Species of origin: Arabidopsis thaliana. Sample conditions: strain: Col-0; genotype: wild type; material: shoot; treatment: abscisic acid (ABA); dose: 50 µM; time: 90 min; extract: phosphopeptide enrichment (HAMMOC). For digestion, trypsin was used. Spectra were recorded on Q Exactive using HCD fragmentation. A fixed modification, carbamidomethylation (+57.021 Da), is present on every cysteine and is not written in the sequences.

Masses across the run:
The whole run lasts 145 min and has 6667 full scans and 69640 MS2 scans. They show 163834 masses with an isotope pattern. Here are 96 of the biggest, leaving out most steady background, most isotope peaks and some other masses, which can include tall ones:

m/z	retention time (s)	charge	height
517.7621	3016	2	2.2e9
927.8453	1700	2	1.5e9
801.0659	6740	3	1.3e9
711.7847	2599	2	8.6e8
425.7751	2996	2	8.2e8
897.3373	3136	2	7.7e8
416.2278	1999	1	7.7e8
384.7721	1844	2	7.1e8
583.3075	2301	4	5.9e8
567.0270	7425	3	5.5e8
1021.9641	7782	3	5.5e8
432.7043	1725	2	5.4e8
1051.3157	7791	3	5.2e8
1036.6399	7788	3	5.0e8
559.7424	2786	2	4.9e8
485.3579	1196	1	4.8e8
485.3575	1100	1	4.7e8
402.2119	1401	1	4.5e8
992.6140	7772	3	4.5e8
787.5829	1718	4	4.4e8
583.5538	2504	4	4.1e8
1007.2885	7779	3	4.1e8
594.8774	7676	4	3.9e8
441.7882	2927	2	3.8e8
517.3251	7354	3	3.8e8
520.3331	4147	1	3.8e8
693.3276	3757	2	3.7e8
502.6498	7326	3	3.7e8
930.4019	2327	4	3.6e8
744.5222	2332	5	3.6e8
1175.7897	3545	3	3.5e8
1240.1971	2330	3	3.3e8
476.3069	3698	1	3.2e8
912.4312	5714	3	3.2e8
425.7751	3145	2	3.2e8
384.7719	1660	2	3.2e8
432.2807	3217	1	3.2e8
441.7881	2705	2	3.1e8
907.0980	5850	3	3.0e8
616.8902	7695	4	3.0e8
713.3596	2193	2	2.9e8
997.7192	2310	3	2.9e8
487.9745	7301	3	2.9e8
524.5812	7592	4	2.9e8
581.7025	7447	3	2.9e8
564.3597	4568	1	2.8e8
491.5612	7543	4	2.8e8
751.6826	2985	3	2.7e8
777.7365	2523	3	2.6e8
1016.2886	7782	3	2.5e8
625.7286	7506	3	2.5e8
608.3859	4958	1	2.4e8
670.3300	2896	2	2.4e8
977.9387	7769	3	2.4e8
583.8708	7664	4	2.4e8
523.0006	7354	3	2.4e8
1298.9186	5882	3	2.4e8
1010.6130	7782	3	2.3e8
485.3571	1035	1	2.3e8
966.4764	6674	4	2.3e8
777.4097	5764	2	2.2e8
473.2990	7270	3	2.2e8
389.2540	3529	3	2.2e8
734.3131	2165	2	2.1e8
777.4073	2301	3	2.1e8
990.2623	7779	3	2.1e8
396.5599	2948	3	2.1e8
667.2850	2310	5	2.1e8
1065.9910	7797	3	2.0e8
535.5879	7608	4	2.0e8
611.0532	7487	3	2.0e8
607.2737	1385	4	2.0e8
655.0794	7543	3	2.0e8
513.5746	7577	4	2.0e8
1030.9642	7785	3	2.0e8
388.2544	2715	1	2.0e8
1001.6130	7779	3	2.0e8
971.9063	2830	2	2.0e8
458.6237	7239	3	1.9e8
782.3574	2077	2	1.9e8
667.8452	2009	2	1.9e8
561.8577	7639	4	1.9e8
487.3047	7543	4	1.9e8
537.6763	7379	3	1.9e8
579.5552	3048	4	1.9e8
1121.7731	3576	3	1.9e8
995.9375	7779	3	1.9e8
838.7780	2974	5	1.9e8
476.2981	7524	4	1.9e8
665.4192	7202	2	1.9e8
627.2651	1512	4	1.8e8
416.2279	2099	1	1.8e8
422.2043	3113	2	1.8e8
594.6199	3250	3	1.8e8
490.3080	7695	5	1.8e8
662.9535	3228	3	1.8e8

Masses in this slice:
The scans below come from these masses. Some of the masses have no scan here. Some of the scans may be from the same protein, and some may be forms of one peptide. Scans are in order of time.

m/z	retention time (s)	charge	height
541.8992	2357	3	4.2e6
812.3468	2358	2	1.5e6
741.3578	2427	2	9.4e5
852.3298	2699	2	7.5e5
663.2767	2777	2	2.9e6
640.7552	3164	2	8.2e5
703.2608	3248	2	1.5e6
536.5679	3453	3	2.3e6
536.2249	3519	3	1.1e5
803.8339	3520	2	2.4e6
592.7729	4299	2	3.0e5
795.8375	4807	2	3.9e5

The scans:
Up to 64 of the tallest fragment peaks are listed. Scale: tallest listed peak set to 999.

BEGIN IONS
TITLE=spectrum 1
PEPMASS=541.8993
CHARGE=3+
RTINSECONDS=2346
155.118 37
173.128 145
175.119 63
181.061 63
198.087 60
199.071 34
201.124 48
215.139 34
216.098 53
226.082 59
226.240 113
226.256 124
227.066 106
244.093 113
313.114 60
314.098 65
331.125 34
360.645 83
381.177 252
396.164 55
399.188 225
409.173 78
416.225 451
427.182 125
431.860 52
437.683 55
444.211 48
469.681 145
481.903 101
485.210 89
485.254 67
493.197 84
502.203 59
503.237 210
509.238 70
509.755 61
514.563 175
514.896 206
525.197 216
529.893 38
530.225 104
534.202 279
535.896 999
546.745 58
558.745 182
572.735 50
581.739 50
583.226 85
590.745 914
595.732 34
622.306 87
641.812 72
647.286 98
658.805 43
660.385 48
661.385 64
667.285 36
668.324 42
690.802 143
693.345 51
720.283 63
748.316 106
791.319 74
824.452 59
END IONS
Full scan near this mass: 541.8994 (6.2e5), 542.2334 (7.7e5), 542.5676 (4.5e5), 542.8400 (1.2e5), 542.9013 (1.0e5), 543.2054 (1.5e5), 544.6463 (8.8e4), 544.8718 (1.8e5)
Assignments:
173.128,internal SI-CO
175.119,y1
201.124,internal SI
216.098,a2
226.082,b2-H2O
227.066,b2-NH3
244.093,b2
313.114,b3-H2O
314.098,b3-NH3
331.125,b3
360.645,y6^2
396.164,y7^2
416.225,y4
427.182,b4-NH3
431.860,y11^3
437.683,y8-CH4SO^2
444.211,b4
469.681,y8^2
485.210,y9-H3PO4^2
502.203,y9-CH4SO^2
509.238,parent-H3PO4^3
525.197,y9-H2O^2
534.202,y9^2
535.896,parent-H2O^3
558.745,y10-CH4SO^2
581.739,y10-H2O^2
583.226,y5
590.745,y10^2
595.732,b10-H2O^2
622.306,y6-H3PO4
641.812,y12-H3PO4^2
647.286,y11^2
658.805,y12-CH4SO^2
668.324,b6-H2O
690.802,y12^2
693.345,y7-H3PO4
720.283,y6
748.316,y13^2
791.319,y7
Top hit: QDSILEM(ox)AHS(ph)PGSR
Confidence: firm
Not ruled out: n/a
Source protein: Alkaline/neutral invertase CINV2 (CINV2, Q67XD9)

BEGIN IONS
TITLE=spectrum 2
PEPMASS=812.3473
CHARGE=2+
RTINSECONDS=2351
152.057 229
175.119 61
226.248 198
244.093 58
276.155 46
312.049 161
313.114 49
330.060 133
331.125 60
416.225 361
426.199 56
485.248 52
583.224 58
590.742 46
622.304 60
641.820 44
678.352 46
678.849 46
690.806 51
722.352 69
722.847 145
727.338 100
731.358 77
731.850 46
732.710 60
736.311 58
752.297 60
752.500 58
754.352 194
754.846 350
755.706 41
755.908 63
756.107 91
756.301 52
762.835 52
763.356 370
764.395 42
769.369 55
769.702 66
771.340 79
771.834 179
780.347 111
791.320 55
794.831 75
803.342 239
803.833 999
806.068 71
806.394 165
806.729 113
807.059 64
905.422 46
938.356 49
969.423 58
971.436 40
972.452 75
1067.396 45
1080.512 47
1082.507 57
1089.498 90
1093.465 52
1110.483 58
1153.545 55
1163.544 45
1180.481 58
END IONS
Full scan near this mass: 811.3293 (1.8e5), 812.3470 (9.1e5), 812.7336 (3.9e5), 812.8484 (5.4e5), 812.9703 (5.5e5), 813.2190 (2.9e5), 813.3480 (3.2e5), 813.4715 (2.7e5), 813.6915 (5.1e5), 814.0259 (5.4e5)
The same neutral mass as scan 1, in a different charge state and at about the same time. Recurring here: scan 1's b2, b3, y1, y4, y5, y7, y10^2 and y12^2.
Assignments:
175.119,y1
244.093,b2
313.114,b3-H2O
331.125,b3
416.225,y4
426.199,b4-H2O
485.248,y5-H3PO4
583.224,y5
590.742,y10^2
622.304,y6-H3PO4
641.820,y12-H3PO4^2
690.806,y12^2
763.356,parent-H3PO4^2
769.369,b7-CH4SO
780.347,parent-CH4SO^2
791.320,y7
803.342,parent-H2O^2
803.833,parent-NH3^2
938.356,y8
969.423,y9-H3PO4
1067.396,y9
1082.507,y10-H3PO4
1110.483,b10-H3PO4
1180.481,y10
Top hit: QDSILEM(ox)AHS(ph)PGSR
Confidence: firm
Not ruled out: n/a
Source protein: Alkaline/neutral invertase CINV2 (CINV2, Q67XD9)

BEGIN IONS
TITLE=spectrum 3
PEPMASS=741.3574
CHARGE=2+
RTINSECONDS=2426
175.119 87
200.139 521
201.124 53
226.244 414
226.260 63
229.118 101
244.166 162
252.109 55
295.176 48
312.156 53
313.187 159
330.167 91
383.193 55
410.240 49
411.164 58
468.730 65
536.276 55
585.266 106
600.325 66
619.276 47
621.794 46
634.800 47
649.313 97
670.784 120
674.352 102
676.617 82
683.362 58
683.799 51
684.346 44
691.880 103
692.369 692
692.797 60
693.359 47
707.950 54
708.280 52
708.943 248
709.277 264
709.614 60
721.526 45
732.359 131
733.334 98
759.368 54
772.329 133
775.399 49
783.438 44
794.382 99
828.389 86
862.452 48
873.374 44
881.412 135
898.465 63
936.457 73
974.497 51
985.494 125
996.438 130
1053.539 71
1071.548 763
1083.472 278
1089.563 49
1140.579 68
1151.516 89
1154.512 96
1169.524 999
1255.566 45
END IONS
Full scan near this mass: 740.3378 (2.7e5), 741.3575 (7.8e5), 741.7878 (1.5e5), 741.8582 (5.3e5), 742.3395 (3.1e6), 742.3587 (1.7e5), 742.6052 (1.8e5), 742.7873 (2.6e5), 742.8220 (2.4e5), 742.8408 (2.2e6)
Assignments:
200.139,internal AK
244.166,y2
295.176,b3-H2O
313.187,b3
410.240,b4
536.276,y11-H3PO4^2
585.266,y11^2
600.325,y12-H3PO4^2
649.313,y12^2
674.352,y6-H3PO4
692.369,parent-H3PO4^2
693.359,b8-NH3
772.329,y6
775.399,y7-H3PO4
873.374,y7
974.497,y10-H3PO4
1053.539,b11-H3PO4
1071.548,y11-H3PO4
1140.579,b12-H3PO4
1151.516,b11
1169.524,y11
Top hit: (ac)-AAKPGAATPT(ph)YSPK
Confidence: tentative
Not ruled out: (ac)-AAKPGAAT(ph)PTYSPK (tentative); (ac)-AAKPGAATPTYS(ph)PK (speculative)
The doubt is over which residue is modified.
Source protein: Exosome complex component RRP41-like (RRP41L, A2RVK7)

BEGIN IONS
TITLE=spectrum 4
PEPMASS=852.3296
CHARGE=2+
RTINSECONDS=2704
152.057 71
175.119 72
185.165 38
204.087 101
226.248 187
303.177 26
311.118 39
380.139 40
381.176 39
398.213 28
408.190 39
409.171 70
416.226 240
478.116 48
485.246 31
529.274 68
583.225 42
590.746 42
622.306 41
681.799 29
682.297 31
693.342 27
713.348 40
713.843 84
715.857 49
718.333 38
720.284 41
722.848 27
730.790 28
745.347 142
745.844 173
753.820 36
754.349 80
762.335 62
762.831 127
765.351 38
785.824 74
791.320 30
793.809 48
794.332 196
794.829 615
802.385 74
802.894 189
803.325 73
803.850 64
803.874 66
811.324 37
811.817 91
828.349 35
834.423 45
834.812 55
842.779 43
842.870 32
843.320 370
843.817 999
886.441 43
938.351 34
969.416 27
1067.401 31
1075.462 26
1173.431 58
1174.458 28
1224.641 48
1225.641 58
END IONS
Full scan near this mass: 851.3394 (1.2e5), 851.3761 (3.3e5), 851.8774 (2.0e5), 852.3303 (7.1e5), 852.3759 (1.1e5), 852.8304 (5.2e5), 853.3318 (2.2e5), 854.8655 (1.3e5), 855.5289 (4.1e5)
Against scan 2, the neutral mass is about 79.96 Da heavier. Shared peaks include that scan's y1, y4, y5, y7, y8, y9 and y10^2. Moved by the same mass, divided by the ion's charge: scan 2's y12^2 to 730.790.
Assignments:
175.119,y1
398.213,y4-H2O
416.226,y4
485.246,y5-H3PO4
583.225,y5
590.746,y10^2
622.306,y6-H3PO4
681.799,y12-H3PO4^2
682.297,y12-H3PO4^2 13C
693.342,y7-H3PO4
720.284,y6
730.790,y12^2
791.320,y7
843.320,parent-H2O^2
843.817,parent-NH3^2
938.351,y8
969.416,y9-H3PO4
1067.401,y9
Top hit: QDS(ph)ILEM(ox)AHS(ph)PGSR
Confidence: firm
Not ruled out: n/a
Source protein: Alkaline/neutral invertase CINV2 (CINV2, Q67XD9)

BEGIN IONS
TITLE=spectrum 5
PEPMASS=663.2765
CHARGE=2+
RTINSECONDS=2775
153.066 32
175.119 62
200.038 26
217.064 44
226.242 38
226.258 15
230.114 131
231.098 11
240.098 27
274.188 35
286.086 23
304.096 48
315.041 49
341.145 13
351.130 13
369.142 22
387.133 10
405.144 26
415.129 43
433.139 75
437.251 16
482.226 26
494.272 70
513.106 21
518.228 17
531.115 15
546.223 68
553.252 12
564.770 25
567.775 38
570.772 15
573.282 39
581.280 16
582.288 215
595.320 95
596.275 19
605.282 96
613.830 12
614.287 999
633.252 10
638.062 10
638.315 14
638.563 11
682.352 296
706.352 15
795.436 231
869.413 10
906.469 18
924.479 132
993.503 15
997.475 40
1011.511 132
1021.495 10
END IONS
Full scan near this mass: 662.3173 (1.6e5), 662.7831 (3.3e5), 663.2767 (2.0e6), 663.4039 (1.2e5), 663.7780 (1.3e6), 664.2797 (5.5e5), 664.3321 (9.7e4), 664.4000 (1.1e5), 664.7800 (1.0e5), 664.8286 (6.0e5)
Assignments:
175.119,y1
217.064,b2-H3PO4
274.188,y2
304.096,b3-H3PO4
315.041,b2
433.139,b4-H3PO4
437.251,y3
494.272,y4
513.106,b4-H2O
531.115,b4
546.223,b5-H3PO4
570.772,y10-H2O^2
595.320,y5
614.287,parent-H3PO4^2
633.252,b6-H3PO4
682.352,y6
795.436,y7
906.469,y8-H2O
924.479,y8
993.503,y9-H2O
1011.511,y9
Top hit: S(ph)M(ox)SELSTGYVR
Confidence: firm
Not ruled out: n/a
Source protein: Alkaline/neutral invertase CINV2 (CINV2, Q67XD9)

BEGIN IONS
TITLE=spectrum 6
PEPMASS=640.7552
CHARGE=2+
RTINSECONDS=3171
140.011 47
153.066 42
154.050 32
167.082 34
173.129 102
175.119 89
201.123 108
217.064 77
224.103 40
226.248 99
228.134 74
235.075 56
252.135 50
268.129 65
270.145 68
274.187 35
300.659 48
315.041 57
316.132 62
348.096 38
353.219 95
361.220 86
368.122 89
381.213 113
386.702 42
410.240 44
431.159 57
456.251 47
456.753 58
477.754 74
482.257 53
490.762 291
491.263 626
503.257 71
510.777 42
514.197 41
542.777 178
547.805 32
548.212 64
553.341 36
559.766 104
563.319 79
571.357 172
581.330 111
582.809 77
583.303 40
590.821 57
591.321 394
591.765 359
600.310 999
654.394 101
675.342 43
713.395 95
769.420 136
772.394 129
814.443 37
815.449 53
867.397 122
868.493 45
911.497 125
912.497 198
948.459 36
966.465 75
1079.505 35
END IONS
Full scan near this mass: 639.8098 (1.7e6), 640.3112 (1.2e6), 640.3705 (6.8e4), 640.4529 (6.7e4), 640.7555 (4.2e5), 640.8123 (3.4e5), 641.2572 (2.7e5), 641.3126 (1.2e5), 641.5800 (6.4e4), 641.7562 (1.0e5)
Assignments:
140.011,a1
175.119,y1
217.064,b2-H3PO4
274.187,y2
315.041,b2
316.132,b3-H3PO4
361.220,y3
431.159,b4-H3PO4
553.341,y5-H2O
571.357,y5
591.765,parent-H3PO4^2
654.394,y6-H3PO4
769.420,y7-H3PO4
867.397,y7
868.493,y8-H3PO4
948.459,y8-H2O
966.465,y8
Top hit: S(ph)M(ox)VDT(ph)PLSVR
Confidence: firm
Not ruled out: n/a
Source protein: Alkaline/neutral invertase CINV2 (CINV2, Q67XD9)

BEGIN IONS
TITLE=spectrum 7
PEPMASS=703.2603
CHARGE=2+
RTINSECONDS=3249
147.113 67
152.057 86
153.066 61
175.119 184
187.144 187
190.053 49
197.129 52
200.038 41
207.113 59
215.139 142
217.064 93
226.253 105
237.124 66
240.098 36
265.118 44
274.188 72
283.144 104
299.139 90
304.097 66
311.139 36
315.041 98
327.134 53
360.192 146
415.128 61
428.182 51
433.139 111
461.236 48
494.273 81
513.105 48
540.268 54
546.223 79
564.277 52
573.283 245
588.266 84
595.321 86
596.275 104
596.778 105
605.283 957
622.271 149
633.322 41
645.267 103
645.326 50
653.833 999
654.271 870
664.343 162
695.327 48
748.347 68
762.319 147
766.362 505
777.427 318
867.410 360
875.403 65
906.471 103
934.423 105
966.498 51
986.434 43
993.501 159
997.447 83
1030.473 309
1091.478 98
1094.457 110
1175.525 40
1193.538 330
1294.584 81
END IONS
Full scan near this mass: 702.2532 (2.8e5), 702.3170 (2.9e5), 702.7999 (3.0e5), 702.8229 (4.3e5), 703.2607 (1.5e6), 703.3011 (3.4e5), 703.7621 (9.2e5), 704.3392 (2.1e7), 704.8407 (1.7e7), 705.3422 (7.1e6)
Relative to scan 5, the neutral mass is about 79.97 Da heavier. Shared peaks include scan 5's b2, y1, y2, y4 and y5. Shifted by that mass: scan 5's y6 to 762.319, y7 to 875.403, y9 to 1091.478.
Assignments:
175.119,y1
217.064,b2-H3PO4
274.188,y2
304.097,b3-H3PO4
315.041,b2
433.139,b4-H3PO4
494.273,y4
513.105,b4-H2O
546.223,b5-H3PO4
595.321,y5
654.271,parent-H3PO4^2
664.343,y6-H3PO4
762.319,y6
777.427,y7-H3PO4
875.403,y7
906.471,y8-H3PO4
986.434,y8-H2O
993.501,y9-H3PO4
1091.478,y9
Top hit: S(ph)M(ox)SELS(ph)TGYVR
Confidence: good
Not ruled out: n/a
Source protein: Alkaline/neutral invertase CINV2 (CINV2, Q67XD9)

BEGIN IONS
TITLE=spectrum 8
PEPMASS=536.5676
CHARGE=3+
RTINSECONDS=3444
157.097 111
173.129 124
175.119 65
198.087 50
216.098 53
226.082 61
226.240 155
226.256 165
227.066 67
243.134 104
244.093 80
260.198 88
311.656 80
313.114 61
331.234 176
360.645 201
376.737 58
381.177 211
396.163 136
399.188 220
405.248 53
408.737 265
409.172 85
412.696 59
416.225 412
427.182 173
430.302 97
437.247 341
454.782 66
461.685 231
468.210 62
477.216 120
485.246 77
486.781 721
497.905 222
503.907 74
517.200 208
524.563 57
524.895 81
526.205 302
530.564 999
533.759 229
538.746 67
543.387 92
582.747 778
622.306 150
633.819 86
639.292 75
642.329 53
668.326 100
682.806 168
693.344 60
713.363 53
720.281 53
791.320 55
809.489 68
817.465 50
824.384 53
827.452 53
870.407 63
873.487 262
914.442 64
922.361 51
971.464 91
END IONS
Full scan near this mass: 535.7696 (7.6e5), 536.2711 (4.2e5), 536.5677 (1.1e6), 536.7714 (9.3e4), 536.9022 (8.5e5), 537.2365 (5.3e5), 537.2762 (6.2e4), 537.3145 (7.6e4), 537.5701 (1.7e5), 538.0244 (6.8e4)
Relative to scan 1, the neutral mass is about 16.00 Da lighter. Recurring here: that scan's b2, y1, y4, y6, y6^2, y7 and y7^2. Shifted by that mass, divided by the ion's charge: that scan's y8^2 to 461.685, y9^2 to 526.205, y10^2 to 582.747, y11^2 to 639.292, y12^2 to 682.806.
Assignments:
175.119,y1
216.098,a2
226.082,b2-H2O
227.066,b2-NH3
243.134,internal LE
244.093,b2
311.656,y6-H3PO4^2
313.114,b3-H2O
360.645,y6^2
396.163,y7^2
412.696,y8-H3PO4^2
416.225,y4
427.182,b4-NH3
461.685,y8^2
477.216,y9-H3PO4^2
485.246,y5-H3PO4
503.907,parent-H3PO4^3
517.200,y9-H2O^2
526.205,y9^2
530.564,parent-H2O^3
533.759,y10-H3PO4^2
582.747,y10^2
622.306,y6-H3PO4
633.819,y12-H3PO4^2
639.292,y11^2
668.326,b6-H2O
682.806,y12^2
693.344,y7-H3PO4
720.281,y6
791.320,y7
824.384,y8-H3PO4
870.407,b8-H2O
922.361,y8
Top hit: QDSILEMAHS(ph)PGSR
Confidence: firm
Not ruled out: n/a
Source protein: Alkaline/neutral invertase CINV2 (CINV2, Q67XD9)

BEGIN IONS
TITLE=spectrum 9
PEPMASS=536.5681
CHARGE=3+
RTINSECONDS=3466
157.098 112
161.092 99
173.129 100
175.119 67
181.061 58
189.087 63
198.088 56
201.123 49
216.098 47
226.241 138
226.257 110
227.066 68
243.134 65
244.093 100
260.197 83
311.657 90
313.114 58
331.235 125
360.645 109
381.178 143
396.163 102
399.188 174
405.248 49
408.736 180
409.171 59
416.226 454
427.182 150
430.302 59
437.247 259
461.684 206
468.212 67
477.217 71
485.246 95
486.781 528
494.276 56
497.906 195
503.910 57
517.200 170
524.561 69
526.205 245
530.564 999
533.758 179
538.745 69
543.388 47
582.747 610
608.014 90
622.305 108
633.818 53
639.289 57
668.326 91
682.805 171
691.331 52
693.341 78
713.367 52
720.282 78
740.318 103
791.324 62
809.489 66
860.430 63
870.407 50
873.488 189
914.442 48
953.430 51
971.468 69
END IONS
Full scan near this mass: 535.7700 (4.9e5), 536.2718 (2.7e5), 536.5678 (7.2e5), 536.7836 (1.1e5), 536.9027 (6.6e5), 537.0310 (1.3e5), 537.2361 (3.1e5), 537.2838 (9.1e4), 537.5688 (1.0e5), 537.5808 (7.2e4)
Same precursor as scan 8 and at about the same time. Recurring here: that scan's y6^2, y7, y7^2, y8^2, y9^2, y10^2, y11^2 and y12^2.
Assignments:
173.129,internal SI-CO
175.119,y1
201.123,internal SI
216.098,a2
227.066,b2-NH3
243.134,internal LE
244.093,b2
311.657,y6-H3PO4^2
313.114,b3-H2O
360.645,y6^2
396.163,y7^2
416.226,y4
427.182,b4-NH3
461.684,y8^2
477.217,y9-H3PO4^2
485.246,y5-H3PO4
503.910,parent-H3PO4^3
517.200,y9-H2O^2
526.205,y9^2
530.564,parent-H2O^3
533.758,y10-H3PO4^2
582.747,y10^2
622.305,y6-H3PO4
633.818,y12-H3PO4^2
639.289,y11^2
668.326,b6-H2O
682.805,y12^2
691.331,y13-H3PO4^2
693.341,y7-H3PO4
720.282,y6
740.318,y13^2
791.324,y7
870.407,b8-H2O
953.430,y9-H3PO4
Top hit: QDSILEMAHS(ph)PGSR
Confidence: firm
Not ruled out: n/a
Source protein: Alkaline/neutral invertase CINV2 (CINV2, Q67XD9)

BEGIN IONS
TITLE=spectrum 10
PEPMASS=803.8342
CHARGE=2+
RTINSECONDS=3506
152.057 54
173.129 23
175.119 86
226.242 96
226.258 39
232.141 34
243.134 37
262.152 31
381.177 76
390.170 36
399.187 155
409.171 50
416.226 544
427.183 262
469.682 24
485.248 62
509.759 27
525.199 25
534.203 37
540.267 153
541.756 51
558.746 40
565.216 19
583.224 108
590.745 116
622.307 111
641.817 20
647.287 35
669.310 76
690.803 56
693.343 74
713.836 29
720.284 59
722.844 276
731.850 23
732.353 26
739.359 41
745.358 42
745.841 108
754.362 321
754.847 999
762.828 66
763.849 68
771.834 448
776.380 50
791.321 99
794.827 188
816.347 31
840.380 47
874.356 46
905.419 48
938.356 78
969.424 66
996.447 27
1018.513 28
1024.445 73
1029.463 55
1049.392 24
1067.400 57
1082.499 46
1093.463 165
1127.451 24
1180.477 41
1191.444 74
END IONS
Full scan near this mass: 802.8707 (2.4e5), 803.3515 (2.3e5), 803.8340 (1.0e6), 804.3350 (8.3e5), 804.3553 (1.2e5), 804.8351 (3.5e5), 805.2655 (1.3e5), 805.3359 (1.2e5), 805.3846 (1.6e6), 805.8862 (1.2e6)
Compared with scan 1, this peptide measures about 17.02 Da lighter. The peaks in common include that scan's y5, y6, y7, y8^2, y9^2, y10^2, y11^2 and y12^2. Shifted by that mass: scan 1's b4 to 427.183.
Assignments:
175.119,y1
243.134,internal LE
262.152,y2
390.170,internal LEM(ox)
399.187,a4
409.171,b4-H2O
416.226,y4
427.183,b4
469.682,y8^2
485.248,y5-H3PO4
525.199,y9-H2O^2
534.203,y9^2
540.267,b5
541.756,y10-H3PO4^2
558.746,y10-CH4SO^2
565.216,y5-H2O
583.224,y5
590.745,y10^2
622.307,y6-H3PO4
641.817,y12-H3PO4^2
647.287,y11^2
669.310,b6
690.803,y12^2
693.343,y7-H3PO4
720.284,y6
754.847,parent-H3PO4^2
771.834,parent-CH4SO^2
791.321,y7
794.827,parent-H2O^2
816.347,b7
840.380,y8-H3PO4
874.356,y8-CH4SO
938.356,y8
969.424,y9-H3PO4
996.447,a9
1024.445,b9
1049.392,y9-H2O
1067.400,y9
1082.499,y10-H3PO4
1093.463,b10-H3PO4
1180.477,y10
1191.444,b10
Top hit: (pyro)-QDSILEM(ox)AHS(ph)PGSR
Confidence: firm
Not ruled out: n/a
Source protein: Alkaline/neutral invertase CINV2 (CINV2, Q67XD9)

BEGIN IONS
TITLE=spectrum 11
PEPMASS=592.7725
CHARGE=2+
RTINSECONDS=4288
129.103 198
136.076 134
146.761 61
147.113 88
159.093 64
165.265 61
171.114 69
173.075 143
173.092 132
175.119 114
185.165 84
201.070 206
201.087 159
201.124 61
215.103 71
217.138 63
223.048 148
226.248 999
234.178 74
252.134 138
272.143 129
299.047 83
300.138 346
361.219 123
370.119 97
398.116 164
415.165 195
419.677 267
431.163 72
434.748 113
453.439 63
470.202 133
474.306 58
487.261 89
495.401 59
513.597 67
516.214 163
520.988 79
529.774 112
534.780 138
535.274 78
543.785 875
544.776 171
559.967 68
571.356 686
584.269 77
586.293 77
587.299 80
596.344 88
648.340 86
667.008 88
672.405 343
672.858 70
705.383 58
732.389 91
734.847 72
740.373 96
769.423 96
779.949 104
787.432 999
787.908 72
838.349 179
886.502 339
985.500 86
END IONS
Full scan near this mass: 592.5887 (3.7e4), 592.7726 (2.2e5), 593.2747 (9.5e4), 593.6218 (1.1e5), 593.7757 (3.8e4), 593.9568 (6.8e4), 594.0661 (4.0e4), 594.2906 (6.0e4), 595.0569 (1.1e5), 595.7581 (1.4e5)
Relative to scan 6, the neutral mass is about 95.97 Da lighter. Shared peaks include scan 6's y1, y3 and y5.
Assignments:
175.119,y1
201.070,b2-H3PO4
201.124,internal LS
215.103,internal VD
299.047,b2
300.138,b3-H3PO4
361.219,y3
370.119,a3
398.116,b3
415.165,b4-H3PO4
434.748,y8-H2O^2
474.306,y4
516.214,b5-H3PO4
543.785,parent-H3PO4^2
571.356,y5
672.405,y6
769.423,y7-H2O
787.432,y7
886.502,y8
Top hit: S(ph)MVDTPLSVR
Confidence: firm
Not ruled out: n/a
Source protein: Alkaline/neutral invertase CINV2 (CINV2, Q67XD9)

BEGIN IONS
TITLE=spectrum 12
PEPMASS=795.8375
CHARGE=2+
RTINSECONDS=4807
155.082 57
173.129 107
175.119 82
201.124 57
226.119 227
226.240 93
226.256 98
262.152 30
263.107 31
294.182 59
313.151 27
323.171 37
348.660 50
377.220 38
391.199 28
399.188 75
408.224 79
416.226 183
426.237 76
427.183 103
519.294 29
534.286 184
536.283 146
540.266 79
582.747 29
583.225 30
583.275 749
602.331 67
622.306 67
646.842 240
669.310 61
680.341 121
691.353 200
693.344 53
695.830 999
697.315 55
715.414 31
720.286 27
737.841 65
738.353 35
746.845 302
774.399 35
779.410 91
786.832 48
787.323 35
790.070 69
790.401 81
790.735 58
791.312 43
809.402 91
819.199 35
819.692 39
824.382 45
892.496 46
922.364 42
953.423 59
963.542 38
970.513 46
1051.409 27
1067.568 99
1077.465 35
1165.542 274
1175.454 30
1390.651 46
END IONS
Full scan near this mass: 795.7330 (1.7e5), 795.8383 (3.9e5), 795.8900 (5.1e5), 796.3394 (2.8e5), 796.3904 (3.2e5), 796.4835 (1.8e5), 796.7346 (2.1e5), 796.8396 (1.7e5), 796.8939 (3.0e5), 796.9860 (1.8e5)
Relative to scan 10, the neutral mass is about 15.99 Da lighter. The peaks in common include scan 10's b5, b6, y1, y2, y4, y5, y6 and y7. Moved by the same mass, divided by the ion's charge: that scan's b10 to 1175.454, y8 to 922.364, y9 to 1051.409, y10^2 to 582.747.
Assignments:
175.119,y1
262.152,y2
399.188,a4
416.226,y4
427.183,b4
540.266,b5
582.747,y10^2
583.225,y5
622.306,y6-H3PO4
669.310,b6
693.344,y7-H3PO4
720.286,y6
746.845,parent-H3PO4^2
786.832,parent-H2O^2
787.323,parent-NH3^2
791.312,y7
824.382,y8-H3PO4
922.364,y8
953.423,y9-H3PO4
1051.409,y9
1077.465,b10-H3PO4
1175.454,b10
Top hit: (pyro)-QDSILEMAHS(ph)PGSR
Confidence: firm
Not ruled out: n/a
Source protein: Alkaline/neutral invertase CINV2 (CINV2, Q67XD9)

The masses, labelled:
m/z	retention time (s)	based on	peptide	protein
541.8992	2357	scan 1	QDSILEM(ox)AHS(ph)PGSR	CINV2
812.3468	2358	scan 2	QDSILEM(ox)AHS(ph)PGSR	CINV2
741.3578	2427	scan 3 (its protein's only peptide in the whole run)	(ac)-AAKPGAATPT(ph)YSPK (site uncertain)	RRP41L (rests on one peptide)
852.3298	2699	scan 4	QDS(ph)ILEM(ox)AHS(ph)PGSR	CINV2
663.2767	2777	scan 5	S(ph)M(ox)SELSTGYVR	CINV2
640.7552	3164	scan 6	S(ph)M(ox)VDT(ph)PLSVR	CINV2
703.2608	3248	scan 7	S(ph)M(ox)SELS(ph)TGYVR	CINV2
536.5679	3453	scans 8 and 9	QDSILEMAHS(ph)PGSR	CINV2
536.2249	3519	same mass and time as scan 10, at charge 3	(pyro)-QDSILEM(ox)AHS(ph)PGSR	CINV2
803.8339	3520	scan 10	(pyro)-QDSILEM(ox)AHS(ph)PGSR	CINV2
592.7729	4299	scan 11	S(ph)MVDTPLSVR	CINV2
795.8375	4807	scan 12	(pyro)-QDSILEMAHS(ph)PGSR	CINV2

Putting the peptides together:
- Scans 1, 2, 4, 5, 6, 7, 8, 9, 10, 11 and 12: 3 peptides of Alkaline/neutral invertase CINV2 (CINV2, Q67XD9). These scans cover residues 50-84 of its 558 residues.